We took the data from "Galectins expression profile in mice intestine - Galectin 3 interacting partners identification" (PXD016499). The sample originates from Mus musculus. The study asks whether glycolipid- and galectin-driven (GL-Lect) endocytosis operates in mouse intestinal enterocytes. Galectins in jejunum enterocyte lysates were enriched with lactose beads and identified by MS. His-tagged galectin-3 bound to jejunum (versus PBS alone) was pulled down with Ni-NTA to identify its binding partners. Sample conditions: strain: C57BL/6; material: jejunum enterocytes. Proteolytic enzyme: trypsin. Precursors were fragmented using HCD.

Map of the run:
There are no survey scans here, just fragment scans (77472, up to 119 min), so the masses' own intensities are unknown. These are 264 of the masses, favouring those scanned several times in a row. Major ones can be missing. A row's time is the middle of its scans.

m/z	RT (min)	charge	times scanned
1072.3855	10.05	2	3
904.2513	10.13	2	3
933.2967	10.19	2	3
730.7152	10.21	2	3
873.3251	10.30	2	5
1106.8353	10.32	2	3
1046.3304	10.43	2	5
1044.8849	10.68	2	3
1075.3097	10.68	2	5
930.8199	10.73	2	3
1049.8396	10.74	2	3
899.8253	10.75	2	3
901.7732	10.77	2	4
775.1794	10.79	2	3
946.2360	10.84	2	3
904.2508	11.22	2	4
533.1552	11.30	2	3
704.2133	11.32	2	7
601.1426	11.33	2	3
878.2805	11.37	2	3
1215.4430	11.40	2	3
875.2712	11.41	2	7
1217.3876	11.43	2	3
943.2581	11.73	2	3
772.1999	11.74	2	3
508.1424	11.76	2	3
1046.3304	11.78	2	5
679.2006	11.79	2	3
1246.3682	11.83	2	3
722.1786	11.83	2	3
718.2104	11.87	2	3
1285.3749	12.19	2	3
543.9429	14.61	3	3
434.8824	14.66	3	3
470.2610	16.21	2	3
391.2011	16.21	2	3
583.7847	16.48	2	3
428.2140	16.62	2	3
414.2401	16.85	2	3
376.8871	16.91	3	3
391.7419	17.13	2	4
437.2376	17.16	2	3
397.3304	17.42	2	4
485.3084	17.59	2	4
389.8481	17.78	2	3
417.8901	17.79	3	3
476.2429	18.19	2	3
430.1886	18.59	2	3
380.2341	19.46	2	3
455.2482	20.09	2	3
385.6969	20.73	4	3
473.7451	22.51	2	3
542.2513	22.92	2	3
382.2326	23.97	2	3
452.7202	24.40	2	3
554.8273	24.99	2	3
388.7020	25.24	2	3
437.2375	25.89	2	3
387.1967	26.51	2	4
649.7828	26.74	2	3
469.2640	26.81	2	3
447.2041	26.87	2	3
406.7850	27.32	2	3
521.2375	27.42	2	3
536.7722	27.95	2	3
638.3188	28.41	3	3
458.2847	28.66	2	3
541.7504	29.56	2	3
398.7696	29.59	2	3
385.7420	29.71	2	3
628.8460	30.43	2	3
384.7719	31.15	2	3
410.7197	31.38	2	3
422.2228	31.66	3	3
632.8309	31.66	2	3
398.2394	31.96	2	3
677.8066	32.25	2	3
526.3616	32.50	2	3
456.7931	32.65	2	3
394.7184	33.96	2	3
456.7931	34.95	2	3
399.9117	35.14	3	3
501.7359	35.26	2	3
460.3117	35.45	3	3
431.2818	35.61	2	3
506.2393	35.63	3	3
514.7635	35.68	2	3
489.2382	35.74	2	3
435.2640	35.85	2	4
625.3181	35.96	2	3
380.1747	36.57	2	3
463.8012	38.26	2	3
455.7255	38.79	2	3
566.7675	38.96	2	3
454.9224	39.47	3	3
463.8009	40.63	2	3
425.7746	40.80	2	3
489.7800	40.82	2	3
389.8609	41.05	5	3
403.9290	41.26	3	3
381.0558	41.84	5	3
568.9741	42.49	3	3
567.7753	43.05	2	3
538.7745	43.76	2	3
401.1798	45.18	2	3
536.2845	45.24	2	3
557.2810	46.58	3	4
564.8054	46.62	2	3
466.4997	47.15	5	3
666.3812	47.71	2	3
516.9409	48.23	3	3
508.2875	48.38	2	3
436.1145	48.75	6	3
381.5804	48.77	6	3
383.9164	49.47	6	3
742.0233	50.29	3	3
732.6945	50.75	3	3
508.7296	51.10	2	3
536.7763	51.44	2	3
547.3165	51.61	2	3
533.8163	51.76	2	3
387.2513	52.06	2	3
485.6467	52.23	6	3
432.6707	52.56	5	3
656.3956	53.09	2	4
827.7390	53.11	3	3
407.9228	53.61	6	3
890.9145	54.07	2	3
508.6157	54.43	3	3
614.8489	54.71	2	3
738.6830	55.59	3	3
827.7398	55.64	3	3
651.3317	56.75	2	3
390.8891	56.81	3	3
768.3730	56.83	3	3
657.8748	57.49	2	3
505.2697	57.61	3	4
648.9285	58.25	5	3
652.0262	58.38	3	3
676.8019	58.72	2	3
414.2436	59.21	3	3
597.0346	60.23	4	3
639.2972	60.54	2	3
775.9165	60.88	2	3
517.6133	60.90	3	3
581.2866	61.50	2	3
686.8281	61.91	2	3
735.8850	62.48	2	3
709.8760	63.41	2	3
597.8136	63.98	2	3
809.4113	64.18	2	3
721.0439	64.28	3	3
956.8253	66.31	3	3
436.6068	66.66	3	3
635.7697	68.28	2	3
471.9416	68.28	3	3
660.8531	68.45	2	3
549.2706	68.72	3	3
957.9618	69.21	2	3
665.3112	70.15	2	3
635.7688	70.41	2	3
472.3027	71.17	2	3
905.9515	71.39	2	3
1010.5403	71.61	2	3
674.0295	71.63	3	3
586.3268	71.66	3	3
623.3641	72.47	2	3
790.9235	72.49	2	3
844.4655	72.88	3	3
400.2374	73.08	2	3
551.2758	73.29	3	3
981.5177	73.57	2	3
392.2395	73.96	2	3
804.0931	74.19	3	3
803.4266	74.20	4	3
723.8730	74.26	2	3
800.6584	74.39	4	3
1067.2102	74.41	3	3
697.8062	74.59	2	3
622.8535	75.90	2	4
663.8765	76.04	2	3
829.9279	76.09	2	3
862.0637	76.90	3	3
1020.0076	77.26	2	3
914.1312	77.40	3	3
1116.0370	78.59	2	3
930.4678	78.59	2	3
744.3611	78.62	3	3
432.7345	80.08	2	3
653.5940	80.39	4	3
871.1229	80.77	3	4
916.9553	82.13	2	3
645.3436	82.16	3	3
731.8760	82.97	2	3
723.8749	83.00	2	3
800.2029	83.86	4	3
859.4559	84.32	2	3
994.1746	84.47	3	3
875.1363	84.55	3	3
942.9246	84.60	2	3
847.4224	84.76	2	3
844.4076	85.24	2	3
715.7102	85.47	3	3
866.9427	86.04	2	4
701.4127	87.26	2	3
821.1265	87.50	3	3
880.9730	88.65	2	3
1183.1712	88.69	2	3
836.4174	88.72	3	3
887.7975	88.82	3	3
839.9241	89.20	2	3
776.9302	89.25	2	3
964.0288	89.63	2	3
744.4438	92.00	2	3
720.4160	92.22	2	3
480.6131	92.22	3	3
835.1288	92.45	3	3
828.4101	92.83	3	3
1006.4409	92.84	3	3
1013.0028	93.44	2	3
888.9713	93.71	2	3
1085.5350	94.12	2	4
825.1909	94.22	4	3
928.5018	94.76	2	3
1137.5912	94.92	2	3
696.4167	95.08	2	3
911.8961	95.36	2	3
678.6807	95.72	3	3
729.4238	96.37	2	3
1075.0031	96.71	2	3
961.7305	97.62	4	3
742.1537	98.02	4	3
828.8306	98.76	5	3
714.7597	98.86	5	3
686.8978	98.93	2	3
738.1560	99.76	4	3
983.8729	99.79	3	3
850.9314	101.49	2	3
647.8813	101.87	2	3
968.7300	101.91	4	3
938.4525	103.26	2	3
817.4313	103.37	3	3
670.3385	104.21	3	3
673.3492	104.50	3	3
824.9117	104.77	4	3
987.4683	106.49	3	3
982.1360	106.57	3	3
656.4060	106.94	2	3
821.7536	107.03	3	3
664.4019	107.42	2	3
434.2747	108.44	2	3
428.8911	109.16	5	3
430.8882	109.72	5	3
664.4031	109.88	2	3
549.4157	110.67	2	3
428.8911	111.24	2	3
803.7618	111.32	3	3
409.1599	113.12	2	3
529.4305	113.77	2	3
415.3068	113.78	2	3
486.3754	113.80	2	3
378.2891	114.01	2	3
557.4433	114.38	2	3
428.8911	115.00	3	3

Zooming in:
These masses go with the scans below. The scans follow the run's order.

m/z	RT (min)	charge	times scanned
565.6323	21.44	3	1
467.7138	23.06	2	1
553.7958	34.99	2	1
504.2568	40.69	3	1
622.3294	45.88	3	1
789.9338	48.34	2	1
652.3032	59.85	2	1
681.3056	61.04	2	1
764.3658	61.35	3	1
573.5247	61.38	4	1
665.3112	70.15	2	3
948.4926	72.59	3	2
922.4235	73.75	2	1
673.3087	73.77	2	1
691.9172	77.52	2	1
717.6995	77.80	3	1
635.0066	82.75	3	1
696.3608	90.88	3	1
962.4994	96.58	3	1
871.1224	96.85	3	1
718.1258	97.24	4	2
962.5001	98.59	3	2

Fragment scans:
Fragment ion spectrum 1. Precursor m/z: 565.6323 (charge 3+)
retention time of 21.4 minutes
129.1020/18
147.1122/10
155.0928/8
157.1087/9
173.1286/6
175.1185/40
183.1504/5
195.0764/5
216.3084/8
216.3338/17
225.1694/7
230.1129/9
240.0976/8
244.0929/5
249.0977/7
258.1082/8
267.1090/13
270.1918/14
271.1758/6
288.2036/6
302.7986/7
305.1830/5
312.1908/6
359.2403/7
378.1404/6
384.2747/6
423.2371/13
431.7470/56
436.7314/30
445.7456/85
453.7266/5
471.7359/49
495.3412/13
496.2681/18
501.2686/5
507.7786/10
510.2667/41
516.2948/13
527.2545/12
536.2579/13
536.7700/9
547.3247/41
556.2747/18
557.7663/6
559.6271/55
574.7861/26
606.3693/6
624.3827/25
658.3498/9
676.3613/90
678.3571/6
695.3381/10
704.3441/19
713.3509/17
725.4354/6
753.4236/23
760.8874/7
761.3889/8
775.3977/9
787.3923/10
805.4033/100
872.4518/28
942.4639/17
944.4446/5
Peak annotations: y1 175.1185, y2 288.2036, y3 359.2403, y5 547.3247, y6 676.3613, y7 805.4033, y8 942.4639, y8++ 471.7359, y9++ 536.2579, y12++ 713.3509, b2 270.1918, b4 495.3412, b5 624.3827, b6 753.4236, b7++ 445.7456, b8++ 510.2667, b9++ 574.7861, b12++ 704.3441, b13++ 760.8874, y1-H2O 157.1087, y2-NH3 271.1758, y6-H2O 658.3498, y7-H2O 787.3923, y9-H2O++ 527.2545, b5-H2O 606.3693, b12-H2O++ 695.3381, p-H2O+++ 559.6271, int. EH-H2O 249.0977, int. EH 267.1090, b13++ isotope 761.3889
Rank 1: RLPKEEHEETSAIR
Assignment confidence: 0.99

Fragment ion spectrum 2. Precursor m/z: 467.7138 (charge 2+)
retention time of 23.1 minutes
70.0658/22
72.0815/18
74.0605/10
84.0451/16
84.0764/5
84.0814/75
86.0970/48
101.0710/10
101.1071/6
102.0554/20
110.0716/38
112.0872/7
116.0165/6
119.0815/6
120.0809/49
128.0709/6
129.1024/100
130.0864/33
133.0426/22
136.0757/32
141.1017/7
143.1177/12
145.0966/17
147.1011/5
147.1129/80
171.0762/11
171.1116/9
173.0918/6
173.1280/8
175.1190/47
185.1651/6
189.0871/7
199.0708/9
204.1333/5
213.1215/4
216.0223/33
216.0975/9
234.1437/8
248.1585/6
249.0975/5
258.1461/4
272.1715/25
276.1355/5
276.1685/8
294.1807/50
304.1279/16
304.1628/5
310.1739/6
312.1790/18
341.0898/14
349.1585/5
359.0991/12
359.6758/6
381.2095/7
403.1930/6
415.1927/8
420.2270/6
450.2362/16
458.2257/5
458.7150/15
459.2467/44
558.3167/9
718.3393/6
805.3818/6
Peak annotations: y1 175.1190, y2 312.1790, y3 459.2467, y4 558.3167, y5 718.3393, y5++ 359.6758, y6 805.3818, y6++ 403.1930, b2-H2O 199.0708, b3-H2O 359.0991, a1 102.0554, a2 189.0871, p-H2O++ 458.7150, imm. V 72.0815, imm. E-H2O 84.0451, imm. H 110.0716, imm. R-NH3 112.0872, imm. F 120.0809, imm. C(cam) 133.0426
Rank 1: ESC(cam)VFHR
Assignment confidence: 0.99

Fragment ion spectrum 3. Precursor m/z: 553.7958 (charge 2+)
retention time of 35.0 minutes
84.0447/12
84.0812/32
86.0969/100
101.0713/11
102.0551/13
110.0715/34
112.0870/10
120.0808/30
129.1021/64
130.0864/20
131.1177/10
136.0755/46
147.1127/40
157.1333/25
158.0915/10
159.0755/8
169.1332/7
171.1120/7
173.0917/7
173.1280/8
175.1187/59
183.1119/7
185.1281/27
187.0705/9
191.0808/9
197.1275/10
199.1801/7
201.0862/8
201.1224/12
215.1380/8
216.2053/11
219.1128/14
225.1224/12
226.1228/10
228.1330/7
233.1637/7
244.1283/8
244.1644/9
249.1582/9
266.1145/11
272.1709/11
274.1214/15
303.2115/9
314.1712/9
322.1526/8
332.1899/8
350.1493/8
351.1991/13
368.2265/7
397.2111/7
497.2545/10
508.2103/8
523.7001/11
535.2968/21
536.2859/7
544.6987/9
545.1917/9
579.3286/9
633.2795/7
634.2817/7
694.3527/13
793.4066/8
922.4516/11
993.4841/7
Peak annotations: y1 175.1187, y2 303.2115, y4 579.3286, y5 694.3527, y6 793.4066, y6++ 397.2111, y7 922.4516, y8 993.4841, y8++ 497.2545, b2 185.1281, b3 314.1712, y1-NH3 158.0915, a2 157.1333, imm. E-H2O 84.0447, imm. K-NH3 84.0812, imm. L/I 86.0969, imm. E 102.0551, imm. R-NH3 112.0870, imm. F 120.0808
Rank 1: IAEVDFEKR
Assignment confidence: 0.99

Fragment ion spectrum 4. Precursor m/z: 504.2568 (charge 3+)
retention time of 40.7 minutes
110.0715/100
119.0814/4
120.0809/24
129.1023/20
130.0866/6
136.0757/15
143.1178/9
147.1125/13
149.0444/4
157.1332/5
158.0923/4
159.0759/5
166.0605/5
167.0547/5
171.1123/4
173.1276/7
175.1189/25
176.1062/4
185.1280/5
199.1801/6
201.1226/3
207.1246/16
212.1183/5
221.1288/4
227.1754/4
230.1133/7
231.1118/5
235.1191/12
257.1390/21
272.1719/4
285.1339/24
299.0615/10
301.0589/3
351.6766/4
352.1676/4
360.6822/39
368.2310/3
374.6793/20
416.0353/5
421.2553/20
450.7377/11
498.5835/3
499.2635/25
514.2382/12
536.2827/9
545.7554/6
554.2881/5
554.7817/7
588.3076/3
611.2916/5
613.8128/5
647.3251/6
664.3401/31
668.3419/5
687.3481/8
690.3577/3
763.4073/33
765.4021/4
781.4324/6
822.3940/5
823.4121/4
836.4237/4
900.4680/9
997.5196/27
Peak annotations: y1 175.1189, y3 421.2553, y4 536.2827, y5 664.3401, y6 763.4073, y7 900.4680, y7++ 450.7377, y8 997.5196, y8++ 499.2635, y10++ 613.8128, y11++ 687.3481, b2 285.1339, b4 514.2382, b5 611.2916, b6++ 374.6793, b9++ 545.7554, y1-NH3 158.0923, y9-H2O++ 554.2881, y9-NH3++ 554.7817, a2 257.1390, p-NH3+++ 498.5835, int. PH-CO 207.1246, int. TQ 230.1133, int. PH 235.1191, imm. H 110.0715, imm. F 120.0809
Rank 1: HFTQPHVQDFVR
Assignment confidence: 0.99

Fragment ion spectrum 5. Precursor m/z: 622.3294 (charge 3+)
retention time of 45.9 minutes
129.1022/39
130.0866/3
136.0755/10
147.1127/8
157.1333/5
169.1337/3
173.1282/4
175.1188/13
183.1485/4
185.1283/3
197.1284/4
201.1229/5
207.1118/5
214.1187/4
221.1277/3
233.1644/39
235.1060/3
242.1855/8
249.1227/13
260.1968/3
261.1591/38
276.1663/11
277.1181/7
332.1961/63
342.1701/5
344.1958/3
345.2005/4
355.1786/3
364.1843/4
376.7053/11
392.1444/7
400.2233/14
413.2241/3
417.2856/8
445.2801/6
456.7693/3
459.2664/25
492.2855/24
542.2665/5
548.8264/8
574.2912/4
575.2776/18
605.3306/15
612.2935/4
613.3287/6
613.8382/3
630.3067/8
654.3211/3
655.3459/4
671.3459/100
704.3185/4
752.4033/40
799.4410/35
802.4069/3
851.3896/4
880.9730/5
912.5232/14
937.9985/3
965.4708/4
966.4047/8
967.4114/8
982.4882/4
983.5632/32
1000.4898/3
Peak annotations: y1 175.1188, y3 413.2241, y4 542.2665, y5 655.3459, y6 752.4033, y6++ 376.7053, b6 630.3067, b7++ 364.1843, b10 1000.4898, b6-H2O 612.2935, b7-H2O++ 355.1786, b10-H2O 982.4882
Rank 1: DGKEVTPVSSIPIETHR
Assignment confidence: 0.90
Another precursor seems to contribute: FEDFEPSDTR (2+, m/z 621.77): y2 276.1663, b2 277.1181, b3 392.1444, y5 575.2776, y6 704.3185, y7 851.3896

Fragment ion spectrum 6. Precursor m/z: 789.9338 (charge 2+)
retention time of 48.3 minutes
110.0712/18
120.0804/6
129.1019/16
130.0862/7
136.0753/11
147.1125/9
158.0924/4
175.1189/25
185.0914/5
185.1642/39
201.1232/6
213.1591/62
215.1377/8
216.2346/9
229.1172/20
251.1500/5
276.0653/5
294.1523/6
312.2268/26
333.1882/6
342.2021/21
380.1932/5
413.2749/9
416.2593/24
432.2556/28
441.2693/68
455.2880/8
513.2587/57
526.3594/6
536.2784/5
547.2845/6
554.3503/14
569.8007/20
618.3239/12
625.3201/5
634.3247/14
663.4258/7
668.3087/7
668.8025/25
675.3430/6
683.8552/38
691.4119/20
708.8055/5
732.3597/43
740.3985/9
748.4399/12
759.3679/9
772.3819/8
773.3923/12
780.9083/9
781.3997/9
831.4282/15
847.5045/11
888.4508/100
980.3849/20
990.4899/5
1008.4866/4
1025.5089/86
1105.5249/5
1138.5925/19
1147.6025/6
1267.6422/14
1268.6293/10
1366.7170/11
Peak annotations: y1 175.1189, y3 333.1882, y4 432.2556, y5 547.2845, y6 675.3430, y7 732.3597, y8 831.4282, y9 888.4508, y10 1025.5089, y10++ 513.2587, y11 1138.5925, y11++ 569.8007, y12 1267.6422, y12++ 634.3247, y13 1366.7170, y13++ 683.8552, y14++ 740.3985, b2 213.1591, b3 312.2268, b4 441.2693, b5 554.3503, b6 691.4119, b7 748.4399, b8 847.5045, b11 1147.6025, y1-NH3 158.0924, y10-NH3 1008.4866, y12-H2O++ 625.3201, a2 185.1642, a4 413.2749, a5 526.3594, int. VE-CO 201.1232, int. VE 229.1172, int. IH 251.1500, int. IVE 342.2021, int. EIH 380.1932, int. IVEI 455.2880, imm. H 110.0712
Rank 1: VIVEIHGVGQDVASR
Assignment confidence: 0.99

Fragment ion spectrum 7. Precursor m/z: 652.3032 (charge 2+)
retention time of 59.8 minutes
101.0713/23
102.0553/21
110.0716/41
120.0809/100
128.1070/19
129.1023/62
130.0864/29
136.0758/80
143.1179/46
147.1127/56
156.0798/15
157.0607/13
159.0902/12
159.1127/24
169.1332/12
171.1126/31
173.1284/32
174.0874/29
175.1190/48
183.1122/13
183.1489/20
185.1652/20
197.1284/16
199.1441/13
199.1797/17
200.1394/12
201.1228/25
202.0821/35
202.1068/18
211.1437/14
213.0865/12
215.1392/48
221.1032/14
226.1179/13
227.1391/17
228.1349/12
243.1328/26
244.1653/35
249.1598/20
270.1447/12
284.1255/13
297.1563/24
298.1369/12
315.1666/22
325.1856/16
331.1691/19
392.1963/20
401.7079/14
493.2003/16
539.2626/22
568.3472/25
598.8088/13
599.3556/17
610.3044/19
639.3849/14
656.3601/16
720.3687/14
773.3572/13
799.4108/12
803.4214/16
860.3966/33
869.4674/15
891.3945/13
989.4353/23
Peak annotations: y1 147.1127, y3 392.1963, y4 539.2626, y5 610.3044, y6 773.3572, y7 860.3966, y8 989.4353, b2 202.0821, b3 315.1666, y1-H2O 129.1023, y1-NH3 130.0864, b3-H2O 297.1563, b3-NH3 298.1369, a2 174.0874, imm. E 102.0553, imm. F 120.0809, imm. Y 136.0758
Rank 1: NSLESYAFNMK
Assignment confidence: 0.99

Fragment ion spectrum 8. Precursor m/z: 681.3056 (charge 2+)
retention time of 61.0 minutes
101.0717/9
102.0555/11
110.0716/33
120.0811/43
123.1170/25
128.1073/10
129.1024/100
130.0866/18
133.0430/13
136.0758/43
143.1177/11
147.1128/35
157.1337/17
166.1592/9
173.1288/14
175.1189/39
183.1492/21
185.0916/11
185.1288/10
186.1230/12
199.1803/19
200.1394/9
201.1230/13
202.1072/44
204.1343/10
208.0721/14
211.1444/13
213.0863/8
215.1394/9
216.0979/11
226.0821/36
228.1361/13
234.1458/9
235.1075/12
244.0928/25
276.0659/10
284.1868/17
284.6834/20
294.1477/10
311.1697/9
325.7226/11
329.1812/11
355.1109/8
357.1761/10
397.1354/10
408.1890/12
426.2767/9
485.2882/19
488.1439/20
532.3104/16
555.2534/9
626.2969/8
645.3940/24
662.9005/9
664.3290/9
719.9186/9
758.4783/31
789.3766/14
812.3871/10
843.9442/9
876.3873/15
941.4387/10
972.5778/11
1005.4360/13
Peak annotations: y1 147.1128, y2 294.1477, y3 408.1890, y4 555.2534, y5 626.2969, y7 876.3873, y8 1005.4360, b2 244.0928, b3 357.1761, y1-H2O 129.1024, y1-NH3 130.0866, y7-CH4SO 812.3871, y8-CH4SO 941.4387, b2-H2O 226.0821, a2 216.0979, a3 329.1812, imm. E 102.0555, imm. F 120.0811, imm. Y 136.0758
Rank 1: (ac)-NSLESYAFNM(ox)K
Assignment confidence: 0.85
Alternatives: another sequence or form (0.15)

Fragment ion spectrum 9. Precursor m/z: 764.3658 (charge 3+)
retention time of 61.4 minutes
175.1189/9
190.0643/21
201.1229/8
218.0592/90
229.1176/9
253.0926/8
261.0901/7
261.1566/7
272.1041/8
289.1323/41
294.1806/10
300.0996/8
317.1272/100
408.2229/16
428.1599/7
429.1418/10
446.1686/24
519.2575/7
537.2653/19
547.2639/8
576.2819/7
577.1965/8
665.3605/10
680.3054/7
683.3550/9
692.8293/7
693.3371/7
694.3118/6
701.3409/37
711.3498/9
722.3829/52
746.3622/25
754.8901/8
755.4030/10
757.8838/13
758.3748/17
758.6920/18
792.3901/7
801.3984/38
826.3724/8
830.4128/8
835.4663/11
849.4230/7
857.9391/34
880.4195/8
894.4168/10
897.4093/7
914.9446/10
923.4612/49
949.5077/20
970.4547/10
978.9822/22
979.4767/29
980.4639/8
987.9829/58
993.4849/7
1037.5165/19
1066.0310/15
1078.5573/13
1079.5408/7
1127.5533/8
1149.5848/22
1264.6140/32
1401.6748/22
Peak annotations: y2 294.1806, y3 408.2229, y4 537.2653, y5 665.3605, y6 722.3829, y7 835.4663, y8 949.5077, y9 1078.5573, y10 1149.5848, y11 1264.6140, y12 1401.6748, y12++ 701.3409, y13++ 757.8838, y14++ 801.3984, y15++ 857.9391, y16++ 923.4612, y17++ 987.9829, y18++ 1037.5165, y19++ 1066.0310, b2 218.0592, b3 317.1272, b4 446.1686, y4-H2O 519.2575, y12-NH3++ 692.8293, y14-H2O++ 792.3901, y15-NH3++ 849.4230, y16-NH3++ 914.9446, y17-H2O++ 978.9822, y17-NH3++ 979.4767, b4-H2O 428.1599, a2 190.0643, a3 289.1323, p-NH3+++ 758.6920, int. LS 201.1229, int. VE 229.1176, int. HD 253.0926, int. EM 261.0901, y12-NH3++ isotope 693.3371
Rank 1: C(cam)GVEMLSLHDAENIGKENFK
Assignment confidence: 0.99

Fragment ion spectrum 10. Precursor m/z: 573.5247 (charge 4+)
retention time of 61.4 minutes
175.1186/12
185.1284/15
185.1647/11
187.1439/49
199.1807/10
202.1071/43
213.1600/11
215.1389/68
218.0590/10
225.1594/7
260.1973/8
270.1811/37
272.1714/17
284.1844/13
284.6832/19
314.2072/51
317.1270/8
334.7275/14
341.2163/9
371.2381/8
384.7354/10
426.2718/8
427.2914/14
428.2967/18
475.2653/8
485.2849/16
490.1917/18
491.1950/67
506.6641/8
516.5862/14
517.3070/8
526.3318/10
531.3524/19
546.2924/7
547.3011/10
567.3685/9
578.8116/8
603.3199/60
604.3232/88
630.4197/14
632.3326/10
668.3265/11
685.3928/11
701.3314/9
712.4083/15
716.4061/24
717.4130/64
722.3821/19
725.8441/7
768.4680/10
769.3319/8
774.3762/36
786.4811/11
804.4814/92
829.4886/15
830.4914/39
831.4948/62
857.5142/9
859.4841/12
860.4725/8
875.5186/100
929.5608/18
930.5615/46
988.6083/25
The same neutral mass as scan 9, in a different charge state and at about the same time. Shared peaks include scan 9's b2, b3 and y6.
Peak annotations: y6 722.3821, b2 218.0590, b3 317.1270
Rank 1: C(cam)GVEMLSLHDAENIGKENFK
Assignment confidence: 0.90

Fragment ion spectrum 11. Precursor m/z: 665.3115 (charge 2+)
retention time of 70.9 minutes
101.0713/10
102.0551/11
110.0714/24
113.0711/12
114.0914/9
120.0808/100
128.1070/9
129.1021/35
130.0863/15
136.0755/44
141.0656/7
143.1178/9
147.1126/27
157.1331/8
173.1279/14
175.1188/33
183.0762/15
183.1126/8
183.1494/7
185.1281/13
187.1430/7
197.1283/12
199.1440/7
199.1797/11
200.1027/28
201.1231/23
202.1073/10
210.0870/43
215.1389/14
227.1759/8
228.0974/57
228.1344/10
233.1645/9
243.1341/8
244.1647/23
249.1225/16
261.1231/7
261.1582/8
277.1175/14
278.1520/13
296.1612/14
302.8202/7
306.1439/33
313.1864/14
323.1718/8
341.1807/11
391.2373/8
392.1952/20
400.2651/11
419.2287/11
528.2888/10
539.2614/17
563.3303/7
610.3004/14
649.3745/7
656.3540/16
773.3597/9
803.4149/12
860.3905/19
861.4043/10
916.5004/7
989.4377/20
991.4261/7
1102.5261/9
Relative to scan 7, the neutral mass is about 26.02 Da heavier. The peaks in common include that scan's y1, y3, y4, y5, y6, y7 and y8. Moved by the same mass: that scan's b2 to 228.0974, b3 to 341.1807.
Peak annotations: y1 147.1126, y2 278.1520, y3 392.1952, y4 539.2614, y5 610.3004, y6 773.3597, y7 860.3905, y8 989.4377, y9 1102.5261, b1 141.0656, b2 228.0974, b3 341.1807, y1-H2O 129.1021, y1-NH3 130.0863, y2-NH3 261.1231, b2-H2O 210.0870, b3-H2O 323.1718, a1 113.0711, a2 200.1027, a3 313.1864, int. SL-CO 173.1279, int. SL-H2O 183.1126, int. SL 201.1231, int. LE-CO 215.1389, int. LE 243.1341, imm. E 102.0551, imm. F 120.0808, imm. Y 136.0755
Rank 1: (+26)-NSLESYAFNMK
Assignment confidence: 0.90

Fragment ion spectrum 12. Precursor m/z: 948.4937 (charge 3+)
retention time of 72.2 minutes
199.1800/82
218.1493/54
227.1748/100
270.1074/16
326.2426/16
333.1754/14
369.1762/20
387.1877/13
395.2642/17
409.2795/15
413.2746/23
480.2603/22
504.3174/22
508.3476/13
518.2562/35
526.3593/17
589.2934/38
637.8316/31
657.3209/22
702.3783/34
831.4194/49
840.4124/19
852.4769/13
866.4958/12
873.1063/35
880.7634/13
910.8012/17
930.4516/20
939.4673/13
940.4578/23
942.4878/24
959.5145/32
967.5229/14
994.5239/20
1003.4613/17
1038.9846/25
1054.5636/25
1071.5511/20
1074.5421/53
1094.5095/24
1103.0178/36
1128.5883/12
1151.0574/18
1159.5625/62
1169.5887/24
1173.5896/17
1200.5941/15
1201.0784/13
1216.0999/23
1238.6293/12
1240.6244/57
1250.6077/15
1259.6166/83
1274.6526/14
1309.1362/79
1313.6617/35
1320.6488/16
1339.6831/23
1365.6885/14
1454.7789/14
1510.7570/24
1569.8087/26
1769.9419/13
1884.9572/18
Peak annotations: y2 218.1493, y3 333.1754, y5 518.2562, y6 589.2934, y7 702.3783, y8 831.4194, y9 959.5145, y9++ 480.2603, y10 1074.5421, y12 1274.6526, y12++ 637.8316, y18++ 1003.4613, y19++ 1038.9846, y20++ 1103.0178, y21++ 1159.5625, y22++ 1216.0999, y23++ 1259.6166, y24++ 1309.1362, y24+++ 873.1063, y25++ 1365.6885, y25+++ 910.8012, b2 227.1748, b3 326.2426, b4 413.2746, b5 526.3593, b13 1454.7789, b14 1569.8087, b17 1884.9572, b19++ 1071.5511, b24++ 1313.6617, y20-NH3++ 1094.5095, y23-H2O++ 1250.6077, b4-H2O 395.2642, b5-H2O 508.3476, a2 199.1800, p-H2O+++ 942.4878
Rank 1: ILVSLLQASRDEEDTVDKELAGQDAK
Assignment confidence: 0.99

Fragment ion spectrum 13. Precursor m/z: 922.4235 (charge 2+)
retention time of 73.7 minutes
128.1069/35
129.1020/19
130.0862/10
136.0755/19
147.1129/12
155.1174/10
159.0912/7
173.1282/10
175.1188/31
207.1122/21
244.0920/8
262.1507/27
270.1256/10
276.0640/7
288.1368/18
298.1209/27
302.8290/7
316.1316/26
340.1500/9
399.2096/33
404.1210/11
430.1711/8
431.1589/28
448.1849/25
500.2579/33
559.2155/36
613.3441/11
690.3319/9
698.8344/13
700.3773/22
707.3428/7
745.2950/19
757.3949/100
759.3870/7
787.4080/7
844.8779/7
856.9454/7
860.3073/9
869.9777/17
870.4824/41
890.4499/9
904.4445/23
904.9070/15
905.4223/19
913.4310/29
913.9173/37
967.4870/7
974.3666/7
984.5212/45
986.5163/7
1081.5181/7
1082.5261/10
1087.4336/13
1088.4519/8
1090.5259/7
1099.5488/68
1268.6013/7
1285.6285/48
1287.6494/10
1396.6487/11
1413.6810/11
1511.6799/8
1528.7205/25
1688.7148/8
Peak annotations: y1 175.1188, y2 262.1507, y3 399.2096, y4 500.2579, y5 613.3441, y6 700.3773, y7 757.3949, y8 870.4824, y9 984.5212, y10 1099.5488, y11 1285.6285, y12 1413.6810, y12++ 707.3428, y13 1528.7205, y14++ 844.8779, b2 316.1316, b3 431.1589, b4 559.2155, b5 745.2950, b7 974.3666, y9-NH3 967.4870, y10-NH3 1082.5261, y11-NH3 1268.6013, y12-NH3 1396.6487, y12-NH3++ 698.8344, y13-NH3 1511.6799, b2-H2O 298.1209, a1 128.1069, a2 288.1368, p-NH3++ 913.9173, int. DQ 244.0920, int. C(cam)D 276.0640, int. C(cam)DQ 404.1210, int. DQW 430.1711, imm. W 159.0912
Rank 1: (ac)-IC(cam)DQWDNLGSLTHSR
Assignment confidence: 0.90

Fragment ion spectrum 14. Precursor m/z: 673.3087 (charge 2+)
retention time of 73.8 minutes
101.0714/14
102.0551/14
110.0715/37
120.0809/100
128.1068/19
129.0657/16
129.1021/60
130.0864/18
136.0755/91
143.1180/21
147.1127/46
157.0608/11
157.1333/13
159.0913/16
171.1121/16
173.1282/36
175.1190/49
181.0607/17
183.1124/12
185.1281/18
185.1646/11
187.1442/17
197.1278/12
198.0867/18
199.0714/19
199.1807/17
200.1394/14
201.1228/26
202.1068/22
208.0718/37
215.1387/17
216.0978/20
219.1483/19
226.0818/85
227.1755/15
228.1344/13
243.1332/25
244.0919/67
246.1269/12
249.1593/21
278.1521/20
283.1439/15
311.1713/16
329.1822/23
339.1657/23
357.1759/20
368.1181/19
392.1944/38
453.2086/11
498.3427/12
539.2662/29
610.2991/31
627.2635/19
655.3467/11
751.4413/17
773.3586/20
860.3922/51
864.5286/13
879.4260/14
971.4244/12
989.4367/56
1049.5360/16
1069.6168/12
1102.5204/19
Compared with scan 8, the neutral mass is about 15.99 Da lighter. Recurring here: that scan's b2, b3 and y1. Moved by the same mass: that scan's y2 to 278.1521, y3 to 392.1944, y4 to 539.2662, y5 to 610.2991, y7 to 860.3922.
Peak annotations: y1 147.1127, y2 278.1521, y3 392.1944, y4 539.2662, y5 610.2991, y6 773.3586, y7 860.3922, y8 989.4367, y9 1102.5204, b1 157.0608, b2 244.0919, b3 357.1759, y1-H2O 129.1021, y1-NH3 130.0864, y8-H2O 971.4244, b2-H2O 226.0818, b3-H2O 339.1657, a1 129.0657, a2 216.0978, a3 329.1822, int. SL-CO 173.1282, int. SL-H2O 183.1124, int. SL 201.1228, int. LE-CO 215.1387, int. LE 243.1332, imm. E 102.0551, imm. F 120.0809, imm. Y 136.0755
Rank 1: (ac)-NSLESYAFNMK
Assignment confidence: 0.90

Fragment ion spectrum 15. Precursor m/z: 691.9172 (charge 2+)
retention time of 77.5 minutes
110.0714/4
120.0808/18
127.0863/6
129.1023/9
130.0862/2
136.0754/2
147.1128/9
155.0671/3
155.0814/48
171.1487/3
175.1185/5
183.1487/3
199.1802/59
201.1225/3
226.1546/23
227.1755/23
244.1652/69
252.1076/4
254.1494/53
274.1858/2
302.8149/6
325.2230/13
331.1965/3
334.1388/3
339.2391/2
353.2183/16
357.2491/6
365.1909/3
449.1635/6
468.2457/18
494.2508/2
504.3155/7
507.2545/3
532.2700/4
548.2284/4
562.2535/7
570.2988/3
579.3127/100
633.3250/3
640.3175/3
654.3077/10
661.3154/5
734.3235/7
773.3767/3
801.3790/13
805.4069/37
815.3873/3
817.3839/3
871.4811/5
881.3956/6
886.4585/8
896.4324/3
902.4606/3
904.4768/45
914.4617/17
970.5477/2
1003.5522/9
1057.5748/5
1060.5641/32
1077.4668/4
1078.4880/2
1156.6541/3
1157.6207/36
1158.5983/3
Peak annotations: y1 147.1128, y2 244.1652, y3 331.1965, y8 871.4811, y9 970.5477, y10 1057.5748, y11 1156.6541, b2 227.1755, y1-H2O 129.1023, y1-NH3 130.0862, y2-H2O 226.1546, a2 199.1802
Rank 1: LLVSVLEQGLSPK
Assignment confidence: 0.99
Another precursor seems to contribute: HNIQFSSFDIFSDEEVR (3+, m/z 690.66): y1 175.1185, b2 252.1076, y2 274.1858, b3 365.1909, y4 532.2700, b5 640.3175, y7 881.3956

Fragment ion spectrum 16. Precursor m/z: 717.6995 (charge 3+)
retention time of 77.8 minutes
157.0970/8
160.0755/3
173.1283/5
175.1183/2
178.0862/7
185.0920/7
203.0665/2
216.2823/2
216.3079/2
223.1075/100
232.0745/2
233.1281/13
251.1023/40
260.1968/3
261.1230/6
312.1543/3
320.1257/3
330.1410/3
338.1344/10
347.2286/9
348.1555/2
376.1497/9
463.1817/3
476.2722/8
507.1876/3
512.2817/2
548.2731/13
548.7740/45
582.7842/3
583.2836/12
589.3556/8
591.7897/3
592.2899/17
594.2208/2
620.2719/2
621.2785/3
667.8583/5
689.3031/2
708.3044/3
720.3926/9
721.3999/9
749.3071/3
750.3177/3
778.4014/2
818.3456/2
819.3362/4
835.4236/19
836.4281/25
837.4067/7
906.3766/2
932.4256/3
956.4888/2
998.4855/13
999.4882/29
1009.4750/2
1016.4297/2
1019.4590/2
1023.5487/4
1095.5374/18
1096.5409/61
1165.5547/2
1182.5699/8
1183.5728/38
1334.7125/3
Peak annotations: y2 260.1968, b3-NH3 312.1543, b8-NH3 956.4888, a2 173.1283
Rank 1: SLQLLM(ox)DRVDEMSQDIIK via the M+1 peak
Assignment confidence: 0.20
Alternatives: SLQLLMDRVDEM(ox)SQDIIK via the M+1 peak (0.10); another sequence or form (0.70)
Same sequence; the site is what is uncertain.

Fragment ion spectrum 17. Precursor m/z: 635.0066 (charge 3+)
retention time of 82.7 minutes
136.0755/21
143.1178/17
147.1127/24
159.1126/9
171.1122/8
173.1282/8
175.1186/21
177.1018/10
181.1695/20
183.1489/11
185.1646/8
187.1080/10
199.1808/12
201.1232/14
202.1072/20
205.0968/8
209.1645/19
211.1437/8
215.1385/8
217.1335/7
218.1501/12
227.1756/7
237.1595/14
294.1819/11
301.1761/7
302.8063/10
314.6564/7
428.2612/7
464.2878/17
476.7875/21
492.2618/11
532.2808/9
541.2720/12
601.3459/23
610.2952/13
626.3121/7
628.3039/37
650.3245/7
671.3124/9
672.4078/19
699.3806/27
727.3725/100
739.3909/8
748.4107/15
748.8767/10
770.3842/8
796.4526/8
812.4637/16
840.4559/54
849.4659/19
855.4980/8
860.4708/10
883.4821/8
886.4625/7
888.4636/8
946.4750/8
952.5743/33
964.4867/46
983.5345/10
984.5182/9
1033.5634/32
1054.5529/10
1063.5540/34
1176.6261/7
Peak annotations: y1 147.1127, y2 294.1819, y4 464.2878, y5 601.3459, y5++ 301.1761, y6 748.4107, y7 849.4659, y8 964.4867, y9 1063.5540, y9++ 532.2808, y13++ 739.3909, b4 541.2720, b5 628.3039, b5++ 314.6564, b6 727.3725, b7 840.4559, b9 1054.5529, b13++ 748.8767, y8-H2O 946.4750, b5-H2O 610.2952, a6 699.3806, a7 812.4637, int. GL-CO 143.1178, int. SV-CO 159.1126, int. GL 171.1122, int. SV 187.1080
Rank 1: (ac)-LRNDSVIVDTFHGLFK
Assignment confidence: 0.85
Alternatives: another sequence or form (0.15)

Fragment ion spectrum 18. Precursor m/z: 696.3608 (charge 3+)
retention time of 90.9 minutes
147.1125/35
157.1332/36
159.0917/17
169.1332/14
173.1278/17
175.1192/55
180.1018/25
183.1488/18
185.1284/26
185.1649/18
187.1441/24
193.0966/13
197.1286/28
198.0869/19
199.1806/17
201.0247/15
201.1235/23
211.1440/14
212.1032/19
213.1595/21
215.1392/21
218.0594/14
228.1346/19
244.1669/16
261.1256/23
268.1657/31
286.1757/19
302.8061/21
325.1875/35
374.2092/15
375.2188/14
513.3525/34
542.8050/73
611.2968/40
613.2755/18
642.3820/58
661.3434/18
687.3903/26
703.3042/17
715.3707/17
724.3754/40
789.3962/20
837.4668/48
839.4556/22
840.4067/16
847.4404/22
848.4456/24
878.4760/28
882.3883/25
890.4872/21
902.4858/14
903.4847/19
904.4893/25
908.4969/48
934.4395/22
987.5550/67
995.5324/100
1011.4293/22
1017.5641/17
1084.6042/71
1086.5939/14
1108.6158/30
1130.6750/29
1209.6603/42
Peak annotations: y1 147.1125, y6 642.3820, y9 987.5550, y10 1084.6042, y10++ 542.8050, b2 218.0594, b6 613.2755, b8 840.4067, int. PGI 268.1657, int. PNL 325.1875
Rank 1: GC(cam)APNLLNYPPFTPGILDK
Assignment confidence: 0.99

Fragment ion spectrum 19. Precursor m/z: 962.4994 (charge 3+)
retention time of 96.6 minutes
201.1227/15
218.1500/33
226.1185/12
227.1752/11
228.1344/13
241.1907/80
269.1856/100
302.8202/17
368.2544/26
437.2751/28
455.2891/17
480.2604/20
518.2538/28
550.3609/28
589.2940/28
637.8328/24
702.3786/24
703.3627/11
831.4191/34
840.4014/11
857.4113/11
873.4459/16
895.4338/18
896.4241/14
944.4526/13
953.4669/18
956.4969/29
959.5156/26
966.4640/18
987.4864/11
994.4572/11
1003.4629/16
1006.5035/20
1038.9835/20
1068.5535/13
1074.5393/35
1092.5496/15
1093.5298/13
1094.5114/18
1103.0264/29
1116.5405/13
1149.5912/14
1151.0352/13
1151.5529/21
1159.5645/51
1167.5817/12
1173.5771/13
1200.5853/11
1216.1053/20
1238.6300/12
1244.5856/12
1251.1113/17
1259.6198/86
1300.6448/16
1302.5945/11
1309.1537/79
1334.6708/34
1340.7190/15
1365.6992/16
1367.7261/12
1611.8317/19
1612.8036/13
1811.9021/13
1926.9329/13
Compared with scan 12, this peptide measures about 42.02 Da heavier. Shared peaks include that scan's y18++, y19++, y20++, y21++, y22++, y23++, y24++ and y25++. Shifted by that mass: scan 12's b2 to 269.1856, b3 to 368.2544, b4 to 455.2891, b14 to 1611.8317, b17 to 1926.9329.
Peak annotations: y2 218.1500, y5 518.2538, y6 589.2940, y7 702.3786, y8 831.4191, y9 959.5156, y9++ 480.2604, y10 1074.5393, y12++ 637.8328, y18++ 1003.4629, y19++ 1038.9835, y20++ 1103.0264, y21++ 1159.5645, y22++ 1216.1053, y23++ 1259.6198, y24++ 1309.1537, y25++ 1365.6992, b2 269.1856, b3 368.2544, b4 455.2891, b14 1611.8317, b17 1926.9329, b19++ 1092.5496, b24++ 1334.6708, y2-NH3 201.1227, y18-H2O++ 994.4572, y20-NH3++ 1094.5114, y21-NH3++ 1151.0352, y23-NH3++ 1251.1113, y24-NH3++ 1300.6448, b4-H2O 437.2751, b5-H2O 550.3609, a2 241.1907, p-H2O+++ 956.4969, int. LL 227.1752
Rank 1: (ac)-ILVSLLQASRDEEDTVDKELAGQDAK
Assignment confidence: 0.80
Alternatives: another sequence or form (0.20)

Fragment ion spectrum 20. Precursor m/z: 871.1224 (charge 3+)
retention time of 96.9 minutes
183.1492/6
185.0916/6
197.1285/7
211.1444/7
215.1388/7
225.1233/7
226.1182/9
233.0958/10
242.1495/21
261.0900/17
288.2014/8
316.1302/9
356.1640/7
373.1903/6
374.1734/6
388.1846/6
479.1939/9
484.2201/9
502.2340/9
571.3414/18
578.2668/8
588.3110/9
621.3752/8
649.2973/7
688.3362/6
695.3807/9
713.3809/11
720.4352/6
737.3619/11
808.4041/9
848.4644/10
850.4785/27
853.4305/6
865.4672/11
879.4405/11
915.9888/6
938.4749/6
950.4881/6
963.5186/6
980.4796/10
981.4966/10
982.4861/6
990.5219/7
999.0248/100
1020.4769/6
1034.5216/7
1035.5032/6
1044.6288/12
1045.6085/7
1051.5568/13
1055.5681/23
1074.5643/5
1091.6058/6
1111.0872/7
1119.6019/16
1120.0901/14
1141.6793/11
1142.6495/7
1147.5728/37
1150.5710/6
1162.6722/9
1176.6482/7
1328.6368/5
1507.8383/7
Peak annotations: y5 588.3110, y7 848.4644, y10 1147.5728, y12++ 688.3362, y17++ 950.4881, y18++ 999.0248, y19++ 1055.5681, y20++ 1119.6019, b2 261.0900, b3 374.1734, b4 502.2340, y18-NH3++ 990.5219, y20-NH3++ 1111.0872, b3-H2O 356.1640, b4-H2O 484.2201, a2 233.0958, int. MIQ 373.1903
Rank 1: EMIQLPGTRPILDPSDFLGLQDR
Assignment confidence: 0.90

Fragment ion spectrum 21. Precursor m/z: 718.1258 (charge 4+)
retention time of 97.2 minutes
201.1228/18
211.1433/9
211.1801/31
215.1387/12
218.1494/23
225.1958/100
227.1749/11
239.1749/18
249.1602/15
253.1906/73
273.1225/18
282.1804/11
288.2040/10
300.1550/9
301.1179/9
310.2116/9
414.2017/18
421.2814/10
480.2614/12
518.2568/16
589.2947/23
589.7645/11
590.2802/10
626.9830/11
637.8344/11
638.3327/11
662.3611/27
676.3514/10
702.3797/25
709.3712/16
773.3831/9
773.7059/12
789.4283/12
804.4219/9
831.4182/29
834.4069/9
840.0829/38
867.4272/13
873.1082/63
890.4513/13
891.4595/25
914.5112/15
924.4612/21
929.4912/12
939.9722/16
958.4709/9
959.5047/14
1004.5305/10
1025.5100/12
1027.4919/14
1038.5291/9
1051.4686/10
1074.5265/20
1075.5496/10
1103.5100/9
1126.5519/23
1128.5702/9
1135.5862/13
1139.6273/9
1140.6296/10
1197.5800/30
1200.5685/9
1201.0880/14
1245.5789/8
Peak annotations: y2 218.1494, y5 518.2568, y6 589.2947, y7 702.3797, y8 831.4182, y9 959.5047, y9++ 480.2614, y10 1074.5265, y12++ 637.8344, y21+++ 773.3831, y23+++ 840.0829, y24+++ 873.1082, b2 253.1906, y2-NH3 201.1228, b4-H2O 421.2814, b19-H2O++ 1075.5496, a2 225.1958, int. LL 227.1749, y12++ isotope 638.3327
Rank 1: (+26)-ILVSLLQASRDEEDTVDKELAGQDAK
Assignment confidence: 0.35
Alternatives: another sequence or form (0.65)

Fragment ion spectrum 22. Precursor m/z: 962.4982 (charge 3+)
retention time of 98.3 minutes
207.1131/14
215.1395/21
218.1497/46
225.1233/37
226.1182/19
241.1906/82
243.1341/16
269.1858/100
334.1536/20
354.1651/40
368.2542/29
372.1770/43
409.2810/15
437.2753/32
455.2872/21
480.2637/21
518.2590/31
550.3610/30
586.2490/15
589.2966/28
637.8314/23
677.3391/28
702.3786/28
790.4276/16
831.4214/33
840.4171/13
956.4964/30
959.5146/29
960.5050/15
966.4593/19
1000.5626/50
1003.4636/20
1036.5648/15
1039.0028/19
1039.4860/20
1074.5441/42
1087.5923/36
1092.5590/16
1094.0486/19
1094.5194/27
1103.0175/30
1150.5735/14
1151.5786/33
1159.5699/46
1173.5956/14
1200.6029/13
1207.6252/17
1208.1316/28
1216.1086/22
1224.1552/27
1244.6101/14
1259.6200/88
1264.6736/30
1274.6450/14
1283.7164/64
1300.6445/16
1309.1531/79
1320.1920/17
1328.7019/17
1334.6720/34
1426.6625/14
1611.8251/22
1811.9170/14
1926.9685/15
Peak annotations: y2 218.1497, y5 518.2590, y6 589.2966, y7 702.3786, y8 831.4214, y9 959.5146, y9++ 480.2637, y10 1074.5441, y11 1173.5956, y12 1274.6450, y12++ 637.8314, y18++ 1003.4636, y19++ 1039.0028, y20++ 1103.0175, y21++ 1159.5699, y22++ 1216.1086, y23++ 1259.6200, y24++ 1309.1531, b2 269.1858, b3 368.2542, b4 455.2872, b14 1611.8251, b16 1811.9170, b17 1926.9685, b19++ 1092.5590, b24++ 1334.6720, y20-NH3++ 1094.5194, y24-NH3++ 1300.6445, b4-H2O 437.2753, b5-H2O 550.3610, a2 241.1906, p-H2O+++ 956.4964, int. EL-CO 215.1395, int. EL-H2O 225.1233, int. EL 243.1341
Rank 1: (ac)-ILVSLLQASRDEEDTVDKELAGQDAK
Assignment confidence: 0.50
Alternatives: another sequence or form (0.50)

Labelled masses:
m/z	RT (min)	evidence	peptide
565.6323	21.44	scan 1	RLPKEEHEETSAIR
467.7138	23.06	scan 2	ESC(cam)VFHR
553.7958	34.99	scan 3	IAEVDFEKR
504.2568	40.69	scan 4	HFTQPHVQDFVR
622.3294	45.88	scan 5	DGKEVTPVSSIPIETHR
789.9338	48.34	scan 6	VIVEIHGVGQDVASR
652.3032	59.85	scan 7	NSLESYAFNMK
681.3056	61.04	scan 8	(ac)-NSLESYAFNM(ox)K
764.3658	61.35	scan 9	C(cam)GVEMLSLHDAENIGKENFK
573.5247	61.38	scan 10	C(cam)GVEMLSLHDAENIGKENFK
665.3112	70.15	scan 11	(+26)-NSLESYAFNMK
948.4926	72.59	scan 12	ILVSLLQASRDEEDTVDKELAGQDAK
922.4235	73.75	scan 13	(ac)-IC(cam)DQWDNLGSLTHSR
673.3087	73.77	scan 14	(ac)-NSLESYAFNMK
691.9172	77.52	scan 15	LLVSVLEQGLSPK
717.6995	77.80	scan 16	SLQLLM(ox)DRVDEMSQDIIK via the M+1 peak (only a guess)
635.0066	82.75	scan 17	(ac)-LRNDSVIVDTFHGLFK
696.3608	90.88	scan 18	GC(cam)APNLLNYPPFTPGILDK
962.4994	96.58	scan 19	(ac)-ILVSLLQASRDEEDTVDKELAGQDAK (uncertain)
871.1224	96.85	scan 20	EMIQLPGTRPILDPSDFLGLQDR
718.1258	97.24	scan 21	(+26)-ILVSLLQASRDEEDTVDKELAGQDAK (only a guess)
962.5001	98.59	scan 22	(ac)-ILVSLLQASRDEEDTVDKELAGQDAK (only a guess)